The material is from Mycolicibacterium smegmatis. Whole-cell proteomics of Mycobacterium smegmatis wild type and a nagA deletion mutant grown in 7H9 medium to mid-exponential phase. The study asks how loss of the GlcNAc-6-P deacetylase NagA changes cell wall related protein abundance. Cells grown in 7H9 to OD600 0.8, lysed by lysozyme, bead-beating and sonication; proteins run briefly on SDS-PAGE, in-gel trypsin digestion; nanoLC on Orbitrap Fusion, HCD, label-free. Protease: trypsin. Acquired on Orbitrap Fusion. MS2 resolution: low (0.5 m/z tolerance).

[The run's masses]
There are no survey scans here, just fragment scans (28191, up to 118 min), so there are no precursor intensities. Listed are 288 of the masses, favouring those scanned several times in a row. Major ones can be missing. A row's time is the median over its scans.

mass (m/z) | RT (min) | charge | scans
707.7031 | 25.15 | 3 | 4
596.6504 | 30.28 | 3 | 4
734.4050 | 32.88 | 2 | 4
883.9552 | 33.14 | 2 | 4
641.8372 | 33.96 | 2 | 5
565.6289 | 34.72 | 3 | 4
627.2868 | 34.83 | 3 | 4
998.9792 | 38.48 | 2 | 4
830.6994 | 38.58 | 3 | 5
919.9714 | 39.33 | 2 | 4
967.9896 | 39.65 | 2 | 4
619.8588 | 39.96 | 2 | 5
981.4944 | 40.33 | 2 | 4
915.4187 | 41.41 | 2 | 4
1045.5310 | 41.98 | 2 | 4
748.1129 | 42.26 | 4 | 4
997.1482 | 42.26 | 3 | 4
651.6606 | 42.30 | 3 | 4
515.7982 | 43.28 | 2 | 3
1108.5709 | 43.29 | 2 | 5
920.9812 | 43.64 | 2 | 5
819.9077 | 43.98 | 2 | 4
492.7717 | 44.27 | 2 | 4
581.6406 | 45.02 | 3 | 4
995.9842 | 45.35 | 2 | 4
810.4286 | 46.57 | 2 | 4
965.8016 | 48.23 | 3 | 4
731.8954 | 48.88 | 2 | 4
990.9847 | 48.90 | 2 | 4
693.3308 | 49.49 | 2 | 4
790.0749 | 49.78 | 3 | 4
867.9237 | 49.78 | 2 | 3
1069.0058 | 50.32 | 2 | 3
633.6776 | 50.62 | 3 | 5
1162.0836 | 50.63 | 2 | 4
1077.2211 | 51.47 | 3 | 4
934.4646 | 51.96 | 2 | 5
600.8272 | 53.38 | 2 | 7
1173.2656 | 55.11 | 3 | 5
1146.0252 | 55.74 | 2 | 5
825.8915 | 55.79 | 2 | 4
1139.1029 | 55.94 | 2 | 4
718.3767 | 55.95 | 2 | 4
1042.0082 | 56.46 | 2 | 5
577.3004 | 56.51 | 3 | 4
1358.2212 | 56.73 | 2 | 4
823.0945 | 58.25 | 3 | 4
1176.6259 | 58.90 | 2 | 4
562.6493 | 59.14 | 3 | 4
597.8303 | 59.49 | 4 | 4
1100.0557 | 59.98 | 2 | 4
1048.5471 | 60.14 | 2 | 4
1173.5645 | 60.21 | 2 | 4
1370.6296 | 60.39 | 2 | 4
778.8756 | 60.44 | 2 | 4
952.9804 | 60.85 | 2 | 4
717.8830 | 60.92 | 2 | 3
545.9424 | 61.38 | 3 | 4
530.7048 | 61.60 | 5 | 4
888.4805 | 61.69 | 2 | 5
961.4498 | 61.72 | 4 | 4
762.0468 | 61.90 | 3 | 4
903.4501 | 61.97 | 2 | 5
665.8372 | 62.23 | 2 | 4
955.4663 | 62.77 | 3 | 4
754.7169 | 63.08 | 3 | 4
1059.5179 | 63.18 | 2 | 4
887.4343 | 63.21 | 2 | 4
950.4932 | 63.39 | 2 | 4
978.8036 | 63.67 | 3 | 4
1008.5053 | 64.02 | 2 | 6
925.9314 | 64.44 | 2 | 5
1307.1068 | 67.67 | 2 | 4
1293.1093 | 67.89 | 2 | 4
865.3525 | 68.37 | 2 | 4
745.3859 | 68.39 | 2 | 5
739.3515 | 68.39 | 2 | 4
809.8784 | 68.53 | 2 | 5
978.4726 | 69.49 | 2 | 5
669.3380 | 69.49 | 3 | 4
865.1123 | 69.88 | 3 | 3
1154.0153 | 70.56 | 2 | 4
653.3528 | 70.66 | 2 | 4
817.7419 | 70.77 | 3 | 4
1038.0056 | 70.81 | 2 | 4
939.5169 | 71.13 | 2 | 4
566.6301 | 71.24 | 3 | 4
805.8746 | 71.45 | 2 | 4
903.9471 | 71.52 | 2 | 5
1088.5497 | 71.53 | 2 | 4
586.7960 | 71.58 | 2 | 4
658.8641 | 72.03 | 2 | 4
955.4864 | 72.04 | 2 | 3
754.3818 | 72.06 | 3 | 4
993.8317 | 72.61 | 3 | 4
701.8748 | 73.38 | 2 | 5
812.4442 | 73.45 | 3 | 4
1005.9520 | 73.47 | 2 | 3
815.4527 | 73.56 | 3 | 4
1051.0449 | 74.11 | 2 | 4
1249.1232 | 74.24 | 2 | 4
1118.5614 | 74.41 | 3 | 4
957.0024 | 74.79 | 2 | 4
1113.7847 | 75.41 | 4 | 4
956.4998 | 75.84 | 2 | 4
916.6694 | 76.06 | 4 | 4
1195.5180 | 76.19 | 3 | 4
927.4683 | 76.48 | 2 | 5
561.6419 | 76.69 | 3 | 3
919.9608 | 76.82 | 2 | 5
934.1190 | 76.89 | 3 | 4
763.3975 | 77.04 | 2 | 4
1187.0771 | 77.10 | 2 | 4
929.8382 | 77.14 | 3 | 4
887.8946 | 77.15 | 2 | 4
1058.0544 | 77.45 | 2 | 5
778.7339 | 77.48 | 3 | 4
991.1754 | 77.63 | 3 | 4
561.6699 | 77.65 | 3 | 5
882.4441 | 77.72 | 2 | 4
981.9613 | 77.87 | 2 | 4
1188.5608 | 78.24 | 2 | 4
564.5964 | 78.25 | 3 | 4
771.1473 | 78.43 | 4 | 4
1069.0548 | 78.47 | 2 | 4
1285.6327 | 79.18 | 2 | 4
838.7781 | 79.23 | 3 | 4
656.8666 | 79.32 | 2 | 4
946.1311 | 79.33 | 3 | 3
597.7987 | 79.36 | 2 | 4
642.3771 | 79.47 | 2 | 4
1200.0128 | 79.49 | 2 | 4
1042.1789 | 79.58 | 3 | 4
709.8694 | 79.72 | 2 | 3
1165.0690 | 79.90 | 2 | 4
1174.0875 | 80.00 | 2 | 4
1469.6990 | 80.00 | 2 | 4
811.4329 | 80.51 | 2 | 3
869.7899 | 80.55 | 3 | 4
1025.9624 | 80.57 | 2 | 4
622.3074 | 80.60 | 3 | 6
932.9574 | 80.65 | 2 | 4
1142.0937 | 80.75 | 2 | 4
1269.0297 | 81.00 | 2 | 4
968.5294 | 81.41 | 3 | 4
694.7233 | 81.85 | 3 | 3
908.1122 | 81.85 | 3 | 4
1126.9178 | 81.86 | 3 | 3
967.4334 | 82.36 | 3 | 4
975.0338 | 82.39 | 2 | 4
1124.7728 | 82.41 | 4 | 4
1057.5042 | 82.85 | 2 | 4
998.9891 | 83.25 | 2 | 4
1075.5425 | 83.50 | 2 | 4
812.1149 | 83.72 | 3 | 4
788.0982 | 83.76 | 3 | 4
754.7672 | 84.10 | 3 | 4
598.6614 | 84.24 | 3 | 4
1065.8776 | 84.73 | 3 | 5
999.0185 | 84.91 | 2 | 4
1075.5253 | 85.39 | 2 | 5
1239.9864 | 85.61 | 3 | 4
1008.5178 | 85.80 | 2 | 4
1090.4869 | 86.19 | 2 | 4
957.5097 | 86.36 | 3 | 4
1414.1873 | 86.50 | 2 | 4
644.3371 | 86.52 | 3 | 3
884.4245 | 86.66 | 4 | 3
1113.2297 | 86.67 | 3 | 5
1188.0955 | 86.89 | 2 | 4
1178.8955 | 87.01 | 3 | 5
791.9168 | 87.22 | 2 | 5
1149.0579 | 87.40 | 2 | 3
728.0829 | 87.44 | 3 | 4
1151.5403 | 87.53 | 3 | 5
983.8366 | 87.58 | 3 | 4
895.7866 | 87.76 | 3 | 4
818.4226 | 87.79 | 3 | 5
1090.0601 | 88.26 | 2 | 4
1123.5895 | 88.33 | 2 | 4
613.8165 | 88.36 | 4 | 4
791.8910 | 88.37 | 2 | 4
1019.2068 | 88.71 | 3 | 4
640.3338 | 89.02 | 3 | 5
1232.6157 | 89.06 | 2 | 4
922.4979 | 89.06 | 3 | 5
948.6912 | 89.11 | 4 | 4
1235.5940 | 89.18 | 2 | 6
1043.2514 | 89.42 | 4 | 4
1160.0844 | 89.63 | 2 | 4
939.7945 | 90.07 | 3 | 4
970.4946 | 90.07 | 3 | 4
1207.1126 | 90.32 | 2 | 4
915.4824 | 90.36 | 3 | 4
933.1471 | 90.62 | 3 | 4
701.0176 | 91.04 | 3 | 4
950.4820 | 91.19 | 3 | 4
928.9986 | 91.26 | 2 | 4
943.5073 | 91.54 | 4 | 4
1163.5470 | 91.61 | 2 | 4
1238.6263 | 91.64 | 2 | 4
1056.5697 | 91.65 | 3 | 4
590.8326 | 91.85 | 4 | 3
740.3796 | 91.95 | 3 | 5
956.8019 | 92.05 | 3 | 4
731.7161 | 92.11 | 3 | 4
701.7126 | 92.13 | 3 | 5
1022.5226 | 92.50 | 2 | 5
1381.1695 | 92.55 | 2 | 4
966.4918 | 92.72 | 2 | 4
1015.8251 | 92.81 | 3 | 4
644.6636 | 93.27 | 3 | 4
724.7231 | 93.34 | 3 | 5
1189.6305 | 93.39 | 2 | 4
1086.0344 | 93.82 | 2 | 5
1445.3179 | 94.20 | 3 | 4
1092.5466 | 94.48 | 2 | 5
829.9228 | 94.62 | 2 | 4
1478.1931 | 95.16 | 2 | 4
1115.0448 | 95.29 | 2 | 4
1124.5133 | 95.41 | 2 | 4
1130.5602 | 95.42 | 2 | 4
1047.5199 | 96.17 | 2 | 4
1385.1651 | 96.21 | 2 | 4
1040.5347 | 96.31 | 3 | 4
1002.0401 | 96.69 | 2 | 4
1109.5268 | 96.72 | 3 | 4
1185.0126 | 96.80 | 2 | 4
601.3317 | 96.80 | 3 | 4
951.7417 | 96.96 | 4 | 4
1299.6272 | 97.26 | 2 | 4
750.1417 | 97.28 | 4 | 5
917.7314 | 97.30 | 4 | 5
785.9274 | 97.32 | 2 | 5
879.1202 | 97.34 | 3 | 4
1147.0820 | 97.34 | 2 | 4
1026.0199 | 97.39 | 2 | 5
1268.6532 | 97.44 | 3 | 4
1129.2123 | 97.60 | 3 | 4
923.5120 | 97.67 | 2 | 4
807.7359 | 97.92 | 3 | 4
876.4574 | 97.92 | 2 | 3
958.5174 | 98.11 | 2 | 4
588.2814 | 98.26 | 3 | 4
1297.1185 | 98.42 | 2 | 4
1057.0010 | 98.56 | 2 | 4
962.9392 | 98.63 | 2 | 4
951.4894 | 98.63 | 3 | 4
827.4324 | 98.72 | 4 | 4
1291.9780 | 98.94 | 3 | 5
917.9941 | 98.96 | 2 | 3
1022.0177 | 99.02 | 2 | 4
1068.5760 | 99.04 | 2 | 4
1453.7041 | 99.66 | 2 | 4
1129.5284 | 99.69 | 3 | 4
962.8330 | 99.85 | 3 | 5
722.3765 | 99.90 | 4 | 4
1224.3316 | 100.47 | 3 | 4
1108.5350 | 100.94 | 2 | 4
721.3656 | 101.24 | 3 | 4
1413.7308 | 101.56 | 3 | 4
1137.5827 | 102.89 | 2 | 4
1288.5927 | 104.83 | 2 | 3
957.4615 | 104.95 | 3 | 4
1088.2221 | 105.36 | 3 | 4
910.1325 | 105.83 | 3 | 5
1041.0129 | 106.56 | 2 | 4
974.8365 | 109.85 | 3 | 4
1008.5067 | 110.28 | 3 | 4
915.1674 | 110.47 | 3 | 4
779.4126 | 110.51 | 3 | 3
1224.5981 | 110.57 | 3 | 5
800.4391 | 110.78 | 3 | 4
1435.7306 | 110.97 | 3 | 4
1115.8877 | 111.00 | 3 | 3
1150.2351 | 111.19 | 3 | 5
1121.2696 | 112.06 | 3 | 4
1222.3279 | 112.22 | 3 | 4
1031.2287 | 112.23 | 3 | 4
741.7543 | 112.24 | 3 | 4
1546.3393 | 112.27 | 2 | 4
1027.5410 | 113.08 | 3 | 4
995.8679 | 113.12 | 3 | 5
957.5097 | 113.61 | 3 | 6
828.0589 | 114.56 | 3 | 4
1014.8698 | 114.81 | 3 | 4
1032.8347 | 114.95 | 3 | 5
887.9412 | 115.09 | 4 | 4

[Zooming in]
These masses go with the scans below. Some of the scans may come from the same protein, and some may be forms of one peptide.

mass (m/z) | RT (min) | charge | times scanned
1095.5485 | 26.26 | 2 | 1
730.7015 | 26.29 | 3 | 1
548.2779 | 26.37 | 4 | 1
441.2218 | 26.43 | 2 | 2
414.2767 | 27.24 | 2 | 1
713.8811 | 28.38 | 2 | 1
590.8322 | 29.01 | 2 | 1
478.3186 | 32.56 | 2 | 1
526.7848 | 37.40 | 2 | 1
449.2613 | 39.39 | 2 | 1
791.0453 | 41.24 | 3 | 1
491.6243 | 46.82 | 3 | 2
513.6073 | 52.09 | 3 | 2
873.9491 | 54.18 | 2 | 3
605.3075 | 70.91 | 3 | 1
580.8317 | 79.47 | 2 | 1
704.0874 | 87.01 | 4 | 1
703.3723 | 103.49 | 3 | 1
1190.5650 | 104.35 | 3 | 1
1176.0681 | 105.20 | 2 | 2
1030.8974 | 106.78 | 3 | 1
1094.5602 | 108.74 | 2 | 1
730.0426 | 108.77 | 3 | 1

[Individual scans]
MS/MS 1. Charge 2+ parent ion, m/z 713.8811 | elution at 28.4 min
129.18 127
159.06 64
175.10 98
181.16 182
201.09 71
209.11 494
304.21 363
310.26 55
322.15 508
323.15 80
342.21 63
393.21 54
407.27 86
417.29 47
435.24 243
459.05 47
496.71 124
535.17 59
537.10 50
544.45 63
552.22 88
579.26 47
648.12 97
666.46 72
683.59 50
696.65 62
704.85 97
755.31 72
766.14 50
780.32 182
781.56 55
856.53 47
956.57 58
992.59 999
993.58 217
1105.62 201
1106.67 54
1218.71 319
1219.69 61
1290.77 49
Rank 1: HAIIPDSGGPGLHR 90%
Fragment ions:
y1 175.10
a2 181.16
b2 209.11
b3-H2O 304.21
b3 322.15
a4 or y3-H2O 407.27
b4-H2O 417.29
b4 435.24
y10²⁺ 496.71
y11-H2O²⁺ 544.45
y5 579.26
precursor-H2O²⁺ 704.85
y8 780.32
y10 992.59
y10 13C 993.58
y11 1105.62
y11 13C 1106.67
y12 1218.71
y12 13C 1219.69

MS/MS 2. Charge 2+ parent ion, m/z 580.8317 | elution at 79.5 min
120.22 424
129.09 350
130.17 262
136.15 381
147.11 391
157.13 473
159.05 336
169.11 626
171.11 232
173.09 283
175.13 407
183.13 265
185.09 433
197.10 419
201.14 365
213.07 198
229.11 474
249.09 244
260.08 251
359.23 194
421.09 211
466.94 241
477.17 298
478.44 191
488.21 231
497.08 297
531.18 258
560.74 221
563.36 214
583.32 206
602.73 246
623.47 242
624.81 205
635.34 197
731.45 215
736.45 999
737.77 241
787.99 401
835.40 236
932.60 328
Rank 1: LDPVTFEVLK 99%
Fragment ions:
imm F 120.22
y1-H2O 129.09
y1 147.11
a2 201.14
b2 229.11
y2 260.08
y3 359.23
y8²⁺ 466.94
y4 488.21
y5 635.34
y6 736.45
y7 835.40
y8 932.60

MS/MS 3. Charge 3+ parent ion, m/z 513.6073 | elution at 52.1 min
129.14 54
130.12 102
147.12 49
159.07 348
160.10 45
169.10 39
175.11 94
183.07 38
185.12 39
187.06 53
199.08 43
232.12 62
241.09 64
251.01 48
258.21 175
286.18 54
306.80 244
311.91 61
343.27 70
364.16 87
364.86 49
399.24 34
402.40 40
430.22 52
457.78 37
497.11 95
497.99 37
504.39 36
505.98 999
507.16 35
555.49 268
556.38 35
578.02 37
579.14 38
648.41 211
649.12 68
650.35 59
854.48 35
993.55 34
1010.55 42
Rank 1: SGVWVPADDLRPAR 99%
Fragment ions:
imm W 159.07
y1 175.11
y5²⁺ 306.80
y3 343.27
y6²⁺ 364.16
b4 430.22
y9-H2O²⁺ or y9-NH3²⁺ 497.11
y9²⁺ 505.98
y10²⁺ 555.49
y11²⁺ 648.41
y9-NH3 993.55
y9 1010.55

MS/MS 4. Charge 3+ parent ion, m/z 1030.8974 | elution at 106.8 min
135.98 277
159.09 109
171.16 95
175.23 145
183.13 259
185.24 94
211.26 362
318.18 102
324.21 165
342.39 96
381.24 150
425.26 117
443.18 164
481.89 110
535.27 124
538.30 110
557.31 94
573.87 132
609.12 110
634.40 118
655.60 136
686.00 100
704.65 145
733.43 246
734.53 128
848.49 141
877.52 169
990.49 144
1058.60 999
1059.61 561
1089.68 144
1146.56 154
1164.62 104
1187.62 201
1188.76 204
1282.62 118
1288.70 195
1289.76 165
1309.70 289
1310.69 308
Rank 1: ITWHGPGQLVGYPIIGLTEPLDVVNFVR 99%
Fragment ions:
imm Y 135.98
imm W 159.09
y1 175.23
y3²⁺ 211.26
y4 535.27
b4 538.30
b11²⁺ 573.87
y5 634.40
b12²⁺ 655.60
y6 733.43
y6 13C 734.53
y7 848.49
b8 877.52
b9 990.49
y9 1058.60
y9 13C 1059.61
b10 1089.68
b11 1146.56
y10 1187.62
y11 1288.70
y11 13C 1289.76
b12 1309.70

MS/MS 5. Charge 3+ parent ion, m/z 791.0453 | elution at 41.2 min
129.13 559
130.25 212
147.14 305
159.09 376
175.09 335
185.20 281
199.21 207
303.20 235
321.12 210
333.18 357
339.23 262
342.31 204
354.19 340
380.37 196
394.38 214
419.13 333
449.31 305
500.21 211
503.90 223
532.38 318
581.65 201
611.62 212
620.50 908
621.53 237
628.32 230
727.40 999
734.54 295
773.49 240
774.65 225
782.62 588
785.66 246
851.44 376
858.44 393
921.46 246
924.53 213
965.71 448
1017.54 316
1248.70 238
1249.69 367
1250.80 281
Rank 1: NSHPDVHVFEVDHPQTQAWK 90%
Fragment ions:
y1-H2O 129.13
y1 147.14
imm W 159.09
b3-H2O 321.12
y2 333.18
b3 339.23
b7²⁺ 394.38
y4 532.38
b10²⁺ 581.65
y12-H2O²⁺ 734.54
y7 858.44

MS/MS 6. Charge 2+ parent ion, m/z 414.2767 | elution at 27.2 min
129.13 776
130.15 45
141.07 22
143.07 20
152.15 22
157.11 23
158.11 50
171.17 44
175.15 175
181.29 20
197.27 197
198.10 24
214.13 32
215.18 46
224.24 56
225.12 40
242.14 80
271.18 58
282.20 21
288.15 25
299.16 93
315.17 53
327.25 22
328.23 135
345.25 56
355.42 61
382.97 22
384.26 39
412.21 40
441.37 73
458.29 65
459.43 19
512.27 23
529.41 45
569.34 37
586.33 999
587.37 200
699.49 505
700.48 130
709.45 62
Rank 1: KIGAIGIR 99%
Fragment ions:
y1-H2O 157.11
y1-NH3 158.11
y1 175.15
a2 214.13
b2-H2O 224.24
b2 242.14
b3-NH3 282.20
y2 288.15
b3 299.16
y3-NH3 328.23
y3 345.25
y4-NH3 441.37
y4 458.29
y4 13C 459.43
y5 529.41
y6-NH3 569.34
y6 586.33
y6 13C 587.37
y7 699.49
y7 13C 700.48

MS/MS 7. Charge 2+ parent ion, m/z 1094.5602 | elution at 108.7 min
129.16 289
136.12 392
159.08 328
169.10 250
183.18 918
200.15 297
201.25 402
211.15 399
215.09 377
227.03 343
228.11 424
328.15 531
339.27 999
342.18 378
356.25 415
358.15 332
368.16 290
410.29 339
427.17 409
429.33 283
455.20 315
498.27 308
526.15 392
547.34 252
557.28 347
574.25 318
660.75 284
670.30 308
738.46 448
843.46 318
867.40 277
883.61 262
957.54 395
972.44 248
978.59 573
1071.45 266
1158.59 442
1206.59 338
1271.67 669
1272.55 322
Rank 1: APEEVLEDVIDGYVTIAGAAR 90%
Fragment ions:
imm Y 136.12
b2 169.10
y2-H2O 228.11
y4-H2O 356.25
b4 427.17
b5 526.15
y11²⁺ 547.34
b8 883.61
y10 978.59
y12 1206.59

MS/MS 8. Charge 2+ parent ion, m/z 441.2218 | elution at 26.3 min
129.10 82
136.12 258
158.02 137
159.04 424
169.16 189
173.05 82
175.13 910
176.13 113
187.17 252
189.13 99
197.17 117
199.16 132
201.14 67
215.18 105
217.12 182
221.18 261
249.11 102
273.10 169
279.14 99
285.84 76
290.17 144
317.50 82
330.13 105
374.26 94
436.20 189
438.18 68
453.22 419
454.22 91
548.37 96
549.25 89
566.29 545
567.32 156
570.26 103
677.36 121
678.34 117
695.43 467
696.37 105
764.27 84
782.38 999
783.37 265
Rank 1: VSELYDR 99%
Fragment ions:
imm Y 136.12
a2 159.04
b2-H2O 169.16
y1 175.13
b2 187.17
y2-NH3 273.10
y2 290.17
y3-NH3 436.20
y3 453.22
y3 13C 454.22
y4 566.29
y4 13C 567.32
y5-H2O 677.36
y5 695.43
y5 13C 696.37
y6 782.38
y6 13C 783.37

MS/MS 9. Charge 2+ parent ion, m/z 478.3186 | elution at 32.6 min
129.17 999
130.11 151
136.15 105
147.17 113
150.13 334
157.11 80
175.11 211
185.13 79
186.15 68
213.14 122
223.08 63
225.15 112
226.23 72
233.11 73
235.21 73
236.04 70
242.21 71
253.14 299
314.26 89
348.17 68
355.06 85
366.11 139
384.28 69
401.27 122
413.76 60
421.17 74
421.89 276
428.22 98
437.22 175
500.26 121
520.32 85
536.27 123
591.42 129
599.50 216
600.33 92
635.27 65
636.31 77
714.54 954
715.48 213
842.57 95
Rank 1: IKDVVIIR 99%
Fragment ions:
y1-H2O 157.11
y1 175.11
b2-NH3 225.15
b2 242.21
y3-NH3 384.28
y3 401.27
y7²⁺ 421.89
y4 500.26
y5 599.50
y5 13C 600.33
y6 714.54
y6 13C 715.48
y7 842.57

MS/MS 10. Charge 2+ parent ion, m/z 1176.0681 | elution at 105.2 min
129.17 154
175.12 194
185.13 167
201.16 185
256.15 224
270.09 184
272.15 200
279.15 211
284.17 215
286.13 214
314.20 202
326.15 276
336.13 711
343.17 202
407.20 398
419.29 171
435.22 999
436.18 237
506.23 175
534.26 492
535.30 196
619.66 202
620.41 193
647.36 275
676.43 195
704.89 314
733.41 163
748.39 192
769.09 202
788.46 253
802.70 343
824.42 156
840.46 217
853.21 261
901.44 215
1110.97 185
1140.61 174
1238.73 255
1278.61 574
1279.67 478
Rank 1: DYGVVITPIDPEIDEYEIDR 90%
Fragment ions:
y1 175.12
y2-H2O 272.15
b2 279.15
b3 336.13
a4 407.20
b4 435.22
b4 13C 436.18
a5 506.23
b5 534.26
b5 13C 535.30
b6 647.36
b7 748.39
y13²⁺ 802.70
y6 824.42
y14²⁺ 853.21
y10 1278.61
y10 13C 1279.67

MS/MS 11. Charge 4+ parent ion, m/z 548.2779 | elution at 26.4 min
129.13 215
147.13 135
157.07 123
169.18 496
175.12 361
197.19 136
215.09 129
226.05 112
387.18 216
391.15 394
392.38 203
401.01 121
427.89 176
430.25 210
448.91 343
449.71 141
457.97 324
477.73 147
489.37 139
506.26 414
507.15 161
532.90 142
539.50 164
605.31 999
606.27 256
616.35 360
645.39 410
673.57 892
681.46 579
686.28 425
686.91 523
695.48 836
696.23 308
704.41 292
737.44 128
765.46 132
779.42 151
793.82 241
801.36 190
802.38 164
Rank 1: RTEPHERPLDGTPVVDTDR 99%
Fragment ions:
a1 129.13
y1-H2O 157.07
y1 175.12
b3 387.18
y3 391.15
b11³⁺ 430.25
y4 506.26
y4 13C 507.15
y5 605.31
y5 13C 606.27
b10²⁺ 616.35
b12²⁺ 695.48
y6 704.41
b14²⁺ 793.82
y7 801.36

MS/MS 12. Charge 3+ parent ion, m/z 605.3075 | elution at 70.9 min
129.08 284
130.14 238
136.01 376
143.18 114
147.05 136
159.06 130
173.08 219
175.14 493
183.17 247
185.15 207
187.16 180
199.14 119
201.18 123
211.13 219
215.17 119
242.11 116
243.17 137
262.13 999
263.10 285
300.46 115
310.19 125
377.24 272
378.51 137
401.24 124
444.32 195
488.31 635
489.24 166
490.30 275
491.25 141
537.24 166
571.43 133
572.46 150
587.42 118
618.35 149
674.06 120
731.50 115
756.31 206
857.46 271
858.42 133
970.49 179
Rank 1: AGEPLVNYLTSDELHR 90%
Fragment ions:
b2 129.08
imm Y 136.01
y1 175.14
y11²⁺ 674.06
y6 756.31
y7 857.46
y7 13C 858.42
y8 970.49

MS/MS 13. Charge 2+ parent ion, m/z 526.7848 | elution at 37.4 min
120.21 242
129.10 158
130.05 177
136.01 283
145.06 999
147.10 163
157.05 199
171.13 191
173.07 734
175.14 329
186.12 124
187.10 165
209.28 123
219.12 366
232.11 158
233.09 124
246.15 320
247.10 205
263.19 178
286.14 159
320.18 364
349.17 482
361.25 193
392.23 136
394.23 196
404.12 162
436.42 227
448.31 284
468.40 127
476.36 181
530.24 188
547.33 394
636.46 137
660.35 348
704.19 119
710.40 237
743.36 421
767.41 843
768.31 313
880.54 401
Rank 1: TAIGYVVSDK 99%
Fragment ions:
y1-H2O 129.10
y1-NH3 130.05
imm Y 136.01
a2 145.06
y1 147.10
b2 173.07
b3 286.14
y3 349.17
y4 448.31
y9²⁺ 476.36
y5 547.33
y6 710.40
y7 767.41
y7 13C 768.31
y8 880.54

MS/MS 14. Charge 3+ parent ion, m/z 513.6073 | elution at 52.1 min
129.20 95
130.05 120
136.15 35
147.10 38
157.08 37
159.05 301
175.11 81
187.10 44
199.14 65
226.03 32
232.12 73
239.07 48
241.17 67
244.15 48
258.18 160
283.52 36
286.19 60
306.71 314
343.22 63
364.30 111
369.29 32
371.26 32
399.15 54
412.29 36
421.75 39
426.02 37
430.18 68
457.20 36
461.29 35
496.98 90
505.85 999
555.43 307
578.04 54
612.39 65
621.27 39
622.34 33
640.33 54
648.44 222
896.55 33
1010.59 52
Same precursor as scan 3 and at about the same time. Recurring here: scan 3's y1, y3, y5²⁺, y6²⁺, y9, y9²⁺, y10²⁺ and y11²⁺.
Rank 1: SGVWVPADDLRPAR 99%
Fragment ions:
y1-H2O 157.08
imm W 159.05
y1 175.11
b3-H2O 226.03
b3 244.15
y5²⁺ 306.71
y3 343.22
y6²⁺ 364.30
b4-H2O 412.29
y7²⁺ 421.75
b4 430.18
y8²⁺ 457.20
y9-H2O²⁺ 496.98
y9²⁺ 505.85
y10²⁺ 555.43
y5 612.39
y11²⁺ 648.44
y9 1010.59

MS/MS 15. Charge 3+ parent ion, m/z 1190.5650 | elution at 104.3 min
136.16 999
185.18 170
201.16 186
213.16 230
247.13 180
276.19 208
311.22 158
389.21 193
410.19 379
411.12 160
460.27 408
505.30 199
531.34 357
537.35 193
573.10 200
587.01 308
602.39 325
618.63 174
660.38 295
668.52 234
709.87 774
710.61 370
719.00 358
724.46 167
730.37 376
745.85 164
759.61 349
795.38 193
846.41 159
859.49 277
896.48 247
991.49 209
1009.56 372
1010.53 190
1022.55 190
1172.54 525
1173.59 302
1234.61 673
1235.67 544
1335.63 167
Rank 1: VSGDLHDATLYYTVLGASLDEDPDYEGAAAALEK 90%
Fragment ions:
imm Y 136.16
y2 276.19
y3 389.21
y4 460.27
b10²⁺ 505.30
y5 531.34
b11²⁺ 587.01
y6 602.39
b12²⁺ 668.52
b13²⁺ 719.00
b7 724.46
y8 730.37
b8 795.38
y9 859.49
b9 896.48
b10-H2O 991.49
b10 1009.56
b10 13C 1010.53
y10 1022.55
b11 1172.54
b11 13C 1173.59
y12 1234.61
y12 13C 1235.67
b12 1335.63

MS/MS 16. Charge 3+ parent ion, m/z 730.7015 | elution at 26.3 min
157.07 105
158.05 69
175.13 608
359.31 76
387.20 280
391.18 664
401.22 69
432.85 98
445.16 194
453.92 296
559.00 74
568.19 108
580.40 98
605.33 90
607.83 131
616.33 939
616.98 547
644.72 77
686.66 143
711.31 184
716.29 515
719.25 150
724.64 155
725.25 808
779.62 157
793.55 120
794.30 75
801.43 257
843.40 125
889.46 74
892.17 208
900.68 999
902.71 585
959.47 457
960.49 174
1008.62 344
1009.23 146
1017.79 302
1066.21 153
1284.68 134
The same neutral mass as scan 11, at another charge and at about the same time. The peaks in common include scan 11's b3, b10²⁺, b14²⁺, y1, y3, y5 and y7.
Rank 1: RTEPHERPLDGTPVVDTDR 99%
Fragment ions:
y1-H2O 157.07
y1 175.13
a3 359.31
b3 387.20
y3 391.18
y7²⁺ 401.22
b7²⁺ 453.92
b9²⁺ 559.00
y5 605.33
b10²⁺ 616.33
b11²⁺ 644.72
b12-H2O²⁺ or b12-NH3²⁺ 686.66
precursor-H2O³⁺ 724.64
b14²⁺ 793.55
y7 801.43
b15²⁺ 843.40
b7-NH3 889.46
b16²⁺ 900.68
y16²⁺ 902.71
y9 959.47
y9 13C 960.49
b18²⁺ 1008.62
y18²⁺ 1017.79
y12 1284.68

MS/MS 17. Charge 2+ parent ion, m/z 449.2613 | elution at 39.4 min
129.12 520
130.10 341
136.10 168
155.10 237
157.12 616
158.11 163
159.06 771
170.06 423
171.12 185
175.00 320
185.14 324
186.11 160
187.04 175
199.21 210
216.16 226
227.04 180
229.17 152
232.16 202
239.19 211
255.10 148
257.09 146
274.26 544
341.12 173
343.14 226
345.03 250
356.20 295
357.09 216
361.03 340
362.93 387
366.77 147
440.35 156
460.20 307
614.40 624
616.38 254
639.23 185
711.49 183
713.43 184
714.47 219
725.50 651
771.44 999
Rank 1: ALPGVADVR 99%
Fragment ions:
a2 or y1-H2O 157.12
y1 175.00
b2 185.14
y2-NH3 257.09
y2 274.26
precursor-H2O²⁺ 440.35
y4 460.20
y6 616.38
y7 713.43

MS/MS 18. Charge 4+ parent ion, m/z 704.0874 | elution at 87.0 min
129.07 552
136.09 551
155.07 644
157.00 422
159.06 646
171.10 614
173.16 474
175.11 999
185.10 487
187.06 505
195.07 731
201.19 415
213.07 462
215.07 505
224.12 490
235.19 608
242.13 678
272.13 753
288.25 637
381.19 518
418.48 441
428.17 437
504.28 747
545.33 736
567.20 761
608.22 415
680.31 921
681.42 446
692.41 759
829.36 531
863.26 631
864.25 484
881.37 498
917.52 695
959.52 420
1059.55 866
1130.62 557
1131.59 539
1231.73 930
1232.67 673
Rank 1: GHWADIGGSVPGSFDVTATEHFAEGLR 99%
Fragment ions:
imm W 159.06
y3²⁺ 173.16
y1 175.11
b2 195.07
y2 288.25
b3 381.19
y5 545.33
b5 567.20
b6 680.31
b6 13C 681.42
y6 692.41
y7 829.36
b9 881.37
y17²⁺ 917.52
y9 1059.55
y10 1130.62
y11 1231.73
y11 13C 1232.67

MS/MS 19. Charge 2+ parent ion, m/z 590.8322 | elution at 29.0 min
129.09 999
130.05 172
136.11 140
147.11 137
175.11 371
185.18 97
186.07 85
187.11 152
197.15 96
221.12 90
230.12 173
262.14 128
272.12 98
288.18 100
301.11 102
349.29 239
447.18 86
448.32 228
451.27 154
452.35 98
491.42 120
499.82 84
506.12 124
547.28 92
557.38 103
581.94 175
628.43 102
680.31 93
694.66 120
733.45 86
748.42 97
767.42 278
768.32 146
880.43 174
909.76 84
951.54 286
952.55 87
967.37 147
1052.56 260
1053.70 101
Compared with scan 13, the neutral mass is about 128.09 Da heavier. Shared peaks include that scan's y1, y3, y4, y5, y7 and y8. Moved by the same mass: that scan's b2 to 301.11 (b3 here).
Rank 1: KTAIGYVVSDK 99%
Fragment ions:
y1-H2O 129.09
imm Y 136.11
y1 147.11
b2 230.12
y2 262.14
b3 301.11
y3 349.29
y4 448.32
y5 547.28
precursor-H2O²⁺ 581.94
b7 733.45
y7 767.42
y7 13C 768.32
y8 880.43
y9 951.54
y9 13C 952.55
y10 1052.56
y10 13C 1053.70

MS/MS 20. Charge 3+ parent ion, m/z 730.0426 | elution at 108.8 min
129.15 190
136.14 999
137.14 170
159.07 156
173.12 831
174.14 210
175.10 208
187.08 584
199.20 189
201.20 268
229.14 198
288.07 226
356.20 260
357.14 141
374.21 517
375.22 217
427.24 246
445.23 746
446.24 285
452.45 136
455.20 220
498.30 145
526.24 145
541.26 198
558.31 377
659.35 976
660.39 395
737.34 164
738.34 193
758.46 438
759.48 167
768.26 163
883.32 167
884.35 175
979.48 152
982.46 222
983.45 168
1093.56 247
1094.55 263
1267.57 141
Rank 1: APEEVLEDVIDGYVTIAGAAR 99%
Fragment ions:
imm Y 136.14
y3²⁺ 159.07
y1 175.10
y2-NH3 229.14
y4-H2O 356.20
y4 374.21
b4 or y5-H2O 427.24
y5 445.23
y5 13C 446.24
b5 526.24
y6-NH3 541.26
y6 558.31
y7 659.35
y7 13C 660.39
y8 758.46
y8 13C 759.48
b7 768.26
b8 883.32
b9 982.46
b9 13C 983.45
y11 1093.56
b12 1267.57

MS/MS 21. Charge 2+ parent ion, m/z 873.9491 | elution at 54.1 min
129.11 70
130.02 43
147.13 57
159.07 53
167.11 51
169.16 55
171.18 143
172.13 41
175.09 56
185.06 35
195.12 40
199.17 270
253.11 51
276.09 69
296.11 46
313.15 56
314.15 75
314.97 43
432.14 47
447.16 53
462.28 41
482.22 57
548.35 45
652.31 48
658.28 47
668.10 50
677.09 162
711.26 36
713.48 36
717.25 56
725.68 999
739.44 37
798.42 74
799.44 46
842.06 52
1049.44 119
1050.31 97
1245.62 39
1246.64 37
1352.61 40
Rank 1: VVVPPGTEGLSYTGNEK 99%
Fragment ions:
y1-H2O 129.11
y1 147.13
a2 171.18
b2 199.17
y2 276.09
y4 447.16
y5 548.35
y13²⁺ 677.09
y6 711.26
y14²⁺ 725.68
y7 798.42
y7 13C 799.44
y13 1352.61

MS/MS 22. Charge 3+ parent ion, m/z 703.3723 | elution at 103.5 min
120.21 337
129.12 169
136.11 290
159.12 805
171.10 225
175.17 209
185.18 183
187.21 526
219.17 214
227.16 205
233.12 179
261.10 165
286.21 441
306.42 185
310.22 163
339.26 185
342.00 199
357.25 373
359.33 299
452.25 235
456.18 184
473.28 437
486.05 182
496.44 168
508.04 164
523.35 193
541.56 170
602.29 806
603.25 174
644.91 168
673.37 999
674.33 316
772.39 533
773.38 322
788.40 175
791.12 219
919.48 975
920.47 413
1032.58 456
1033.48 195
Rank 1: SVVALAYSEGVLFVAENPSR 99%
Fragment ions:
imm F 120.21
imm Y 136.11
a2 159.12
y1 175.17
b2 187.21
b3 286.21
b4-H2O 339.26
b4 357.25
y3 359.33
b5-H2O 452.25
y4-NH3 456.18
y4 473.28
b6-H2O 523.35
y5 602.29
y5 13C 603.25
y6 673.37
y6 13C 674.33
y7 772.39
y7 13C 773.38
y8 919.48
y9 1032.58
y9 13C 1033.48

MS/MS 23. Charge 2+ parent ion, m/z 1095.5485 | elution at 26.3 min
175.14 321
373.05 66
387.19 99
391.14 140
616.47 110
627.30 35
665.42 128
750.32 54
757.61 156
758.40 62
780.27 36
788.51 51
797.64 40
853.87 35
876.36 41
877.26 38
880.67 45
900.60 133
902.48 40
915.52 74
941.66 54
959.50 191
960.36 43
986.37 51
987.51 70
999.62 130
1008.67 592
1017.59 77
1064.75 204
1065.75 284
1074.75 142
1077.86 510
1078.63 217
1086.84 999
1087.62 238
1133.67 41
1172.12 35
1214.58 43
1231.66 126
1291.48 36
Same neutral mass as scan 11, in a different charge state and at about the same time. The peaks in common include scan 11's b3, b10²⁺, y1 and y3.
Rank 1: RTEPHERPLDGTPVVDTDR 99%
Fragment ions:
y1 175.14
b3 387.19
y3 391.14
b10²⁺ 616.47
b6 750.32
y15²⁺ 853.87
b16²⁺ 900.60
y8 902.48
y9 959.50
y9 13C 960.36
b8-NH3 986.37
b18-H2O²⁺ 999.62
b18²⁺ or y18-H2O²⁺ 1008.67
y18²⁺ 1017.59
precursor-H2O²⁺ 1086.84
b10-NH3 1214.58
b10 1231.66

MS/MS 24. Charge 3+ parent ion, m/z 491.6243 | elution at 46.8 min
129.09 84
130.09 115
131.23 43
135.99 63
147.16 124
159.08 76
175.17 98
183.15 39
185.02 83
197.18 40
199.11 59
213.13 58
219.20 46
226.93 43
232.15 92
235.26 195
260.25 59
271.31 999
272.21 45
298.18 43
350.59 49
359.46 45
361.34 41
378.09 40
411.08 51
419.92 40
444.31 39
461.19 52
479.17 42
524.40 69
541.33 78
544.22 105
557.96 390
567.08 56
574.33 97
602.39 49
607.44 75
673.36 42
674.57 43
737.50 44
Relative to scan 2, the neutral mass is about 312.20 Da heavier. The peaks in common include that scan's y1 and y2. Moved by the same mass: that scan's b2 to 541.33 (b4 here).
Rank 1: RRLDPVTFEVLK 99%
Fragment ions:
a1 or y1-H2O 129.09
y1-NH3 130.09
y1 147.16
y2 260.25
b4²⁺ 271.31
b7²⁺ 419.92
b4 541.33
b9²⁺ 557.96
b10²⁺ 607.44
b6 737.50

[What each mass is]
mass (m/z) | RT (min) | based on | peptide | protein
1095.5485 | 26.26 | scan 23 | RTEPHERPLDGTPVVDTDR | lipB
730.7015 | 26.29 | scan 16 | RTEPHERPLDGTPVVDTDR | lipB
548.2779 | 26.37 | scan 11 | RTEPHERPLDGTPVVDTDR | lipB
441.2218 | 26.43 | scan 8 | VSELYDR | prcA
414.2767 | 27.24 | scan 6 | KIGAIGIR | lipB
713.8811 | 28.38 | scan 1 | HAIIPDSGGPGLHR | N-methylhydantoinase (I7GB01)
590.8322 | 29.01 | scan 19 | KTAIGYVVSDK | rpsQ
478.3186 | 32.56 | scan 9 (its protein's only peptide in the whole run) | IKDVVIIR | Fatty-acid-CoA ligase FadD23 (I7GE05) (rests on one peptide)
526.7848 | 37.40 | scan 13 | TAIGYVVSDK | rpsQ
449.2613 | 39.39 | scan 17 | ALPGVADVR | bioA
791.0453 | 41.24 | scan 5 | NSHPDVHVFEVDHPQTQAWK | S-adenosyl-L-methionine-dependent methyltransferase (A0QXU0)
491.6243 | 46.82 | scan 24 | RRLDPVTFEVLK | N-methylhydantoinase (I7GB01)
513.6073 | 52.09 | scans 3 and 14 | SGVWVPADDLRPAR | lipB
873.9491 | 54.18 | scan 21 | VVVPPGTEGLSYTGNEK | Fumarate reductase/succinate dehydrogenase (I7FMU0)
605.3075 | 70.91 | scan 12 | AGEPLVNYLTSDELHR | S-adenosyl-L-methionine-dependent methyltransferase (A0QXU0)
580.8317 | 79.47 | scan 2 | LDPVTFEVLK | N-methylhydantoinase (I7GB01)
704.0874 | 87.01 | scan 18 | GHWADIGGSVPGSFDVTATEHFAEGLR | N-methylhydantoinase (I7GB01)
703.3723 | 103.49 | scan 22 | SVVALAYSEGVLFVAENPSR | prcA
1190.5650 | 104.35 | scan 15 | VSGDLHDATLYYTVLGASLDEDPDYEGAAAALEK | rbfA
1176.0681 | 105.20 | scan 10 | DYGVVITPIDPEIDEYEIDR | N-methylhydantoinase (I7GB01)
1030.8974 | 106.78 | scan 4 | ITWHGPGQLVGYPIIGLTEPLDVVNFVR | lipB
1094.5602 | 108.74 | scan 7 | APEEVLEDVIDGYVTIAGAAR | N-methylhydantoinase (I7GB01)
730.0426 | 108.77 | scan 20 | APEEVLEDVIDGYVTIAGAAR | N-methylhydantoinase (I7GB01)

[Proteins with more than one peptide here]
- Scans 1, 2, 7, 10, 18, 20 and 24: 6 peptides of N-methylhydantoinase (MSMEI_3878, I7GB01). These scans cover residues 9-20, 130-156, 440-453 and 541-581 of its 656 residues.
- Scans 3, 4, 6, 11, 14, 16 and 23: 4 peptides of Octanoyltransferase (lipB, A0R074). These scans cover residues 57-75, 79-106 and 130-151 of its 228 residues.
- Scans 5 and 12: 2 peptides of S-adenosyl-L-methionine-dependent methyltransferase (MSMEG_3424, A0QXU0). These scans cover residues 105-124 and 225-240 of its 284 residues.
- Scans 8 and 22: 2 peptides of Proteasome subunit alpha (prcA, A0QZ46). These scans cover residues 29-48 and 53-59 of its 246 residues.
- Scans 13 and 19: 2 peptides of Small ribosomal subunit protein uS17 (rpsQ, A0QSE0). These scans cover residues 21-31 of its 98 residues.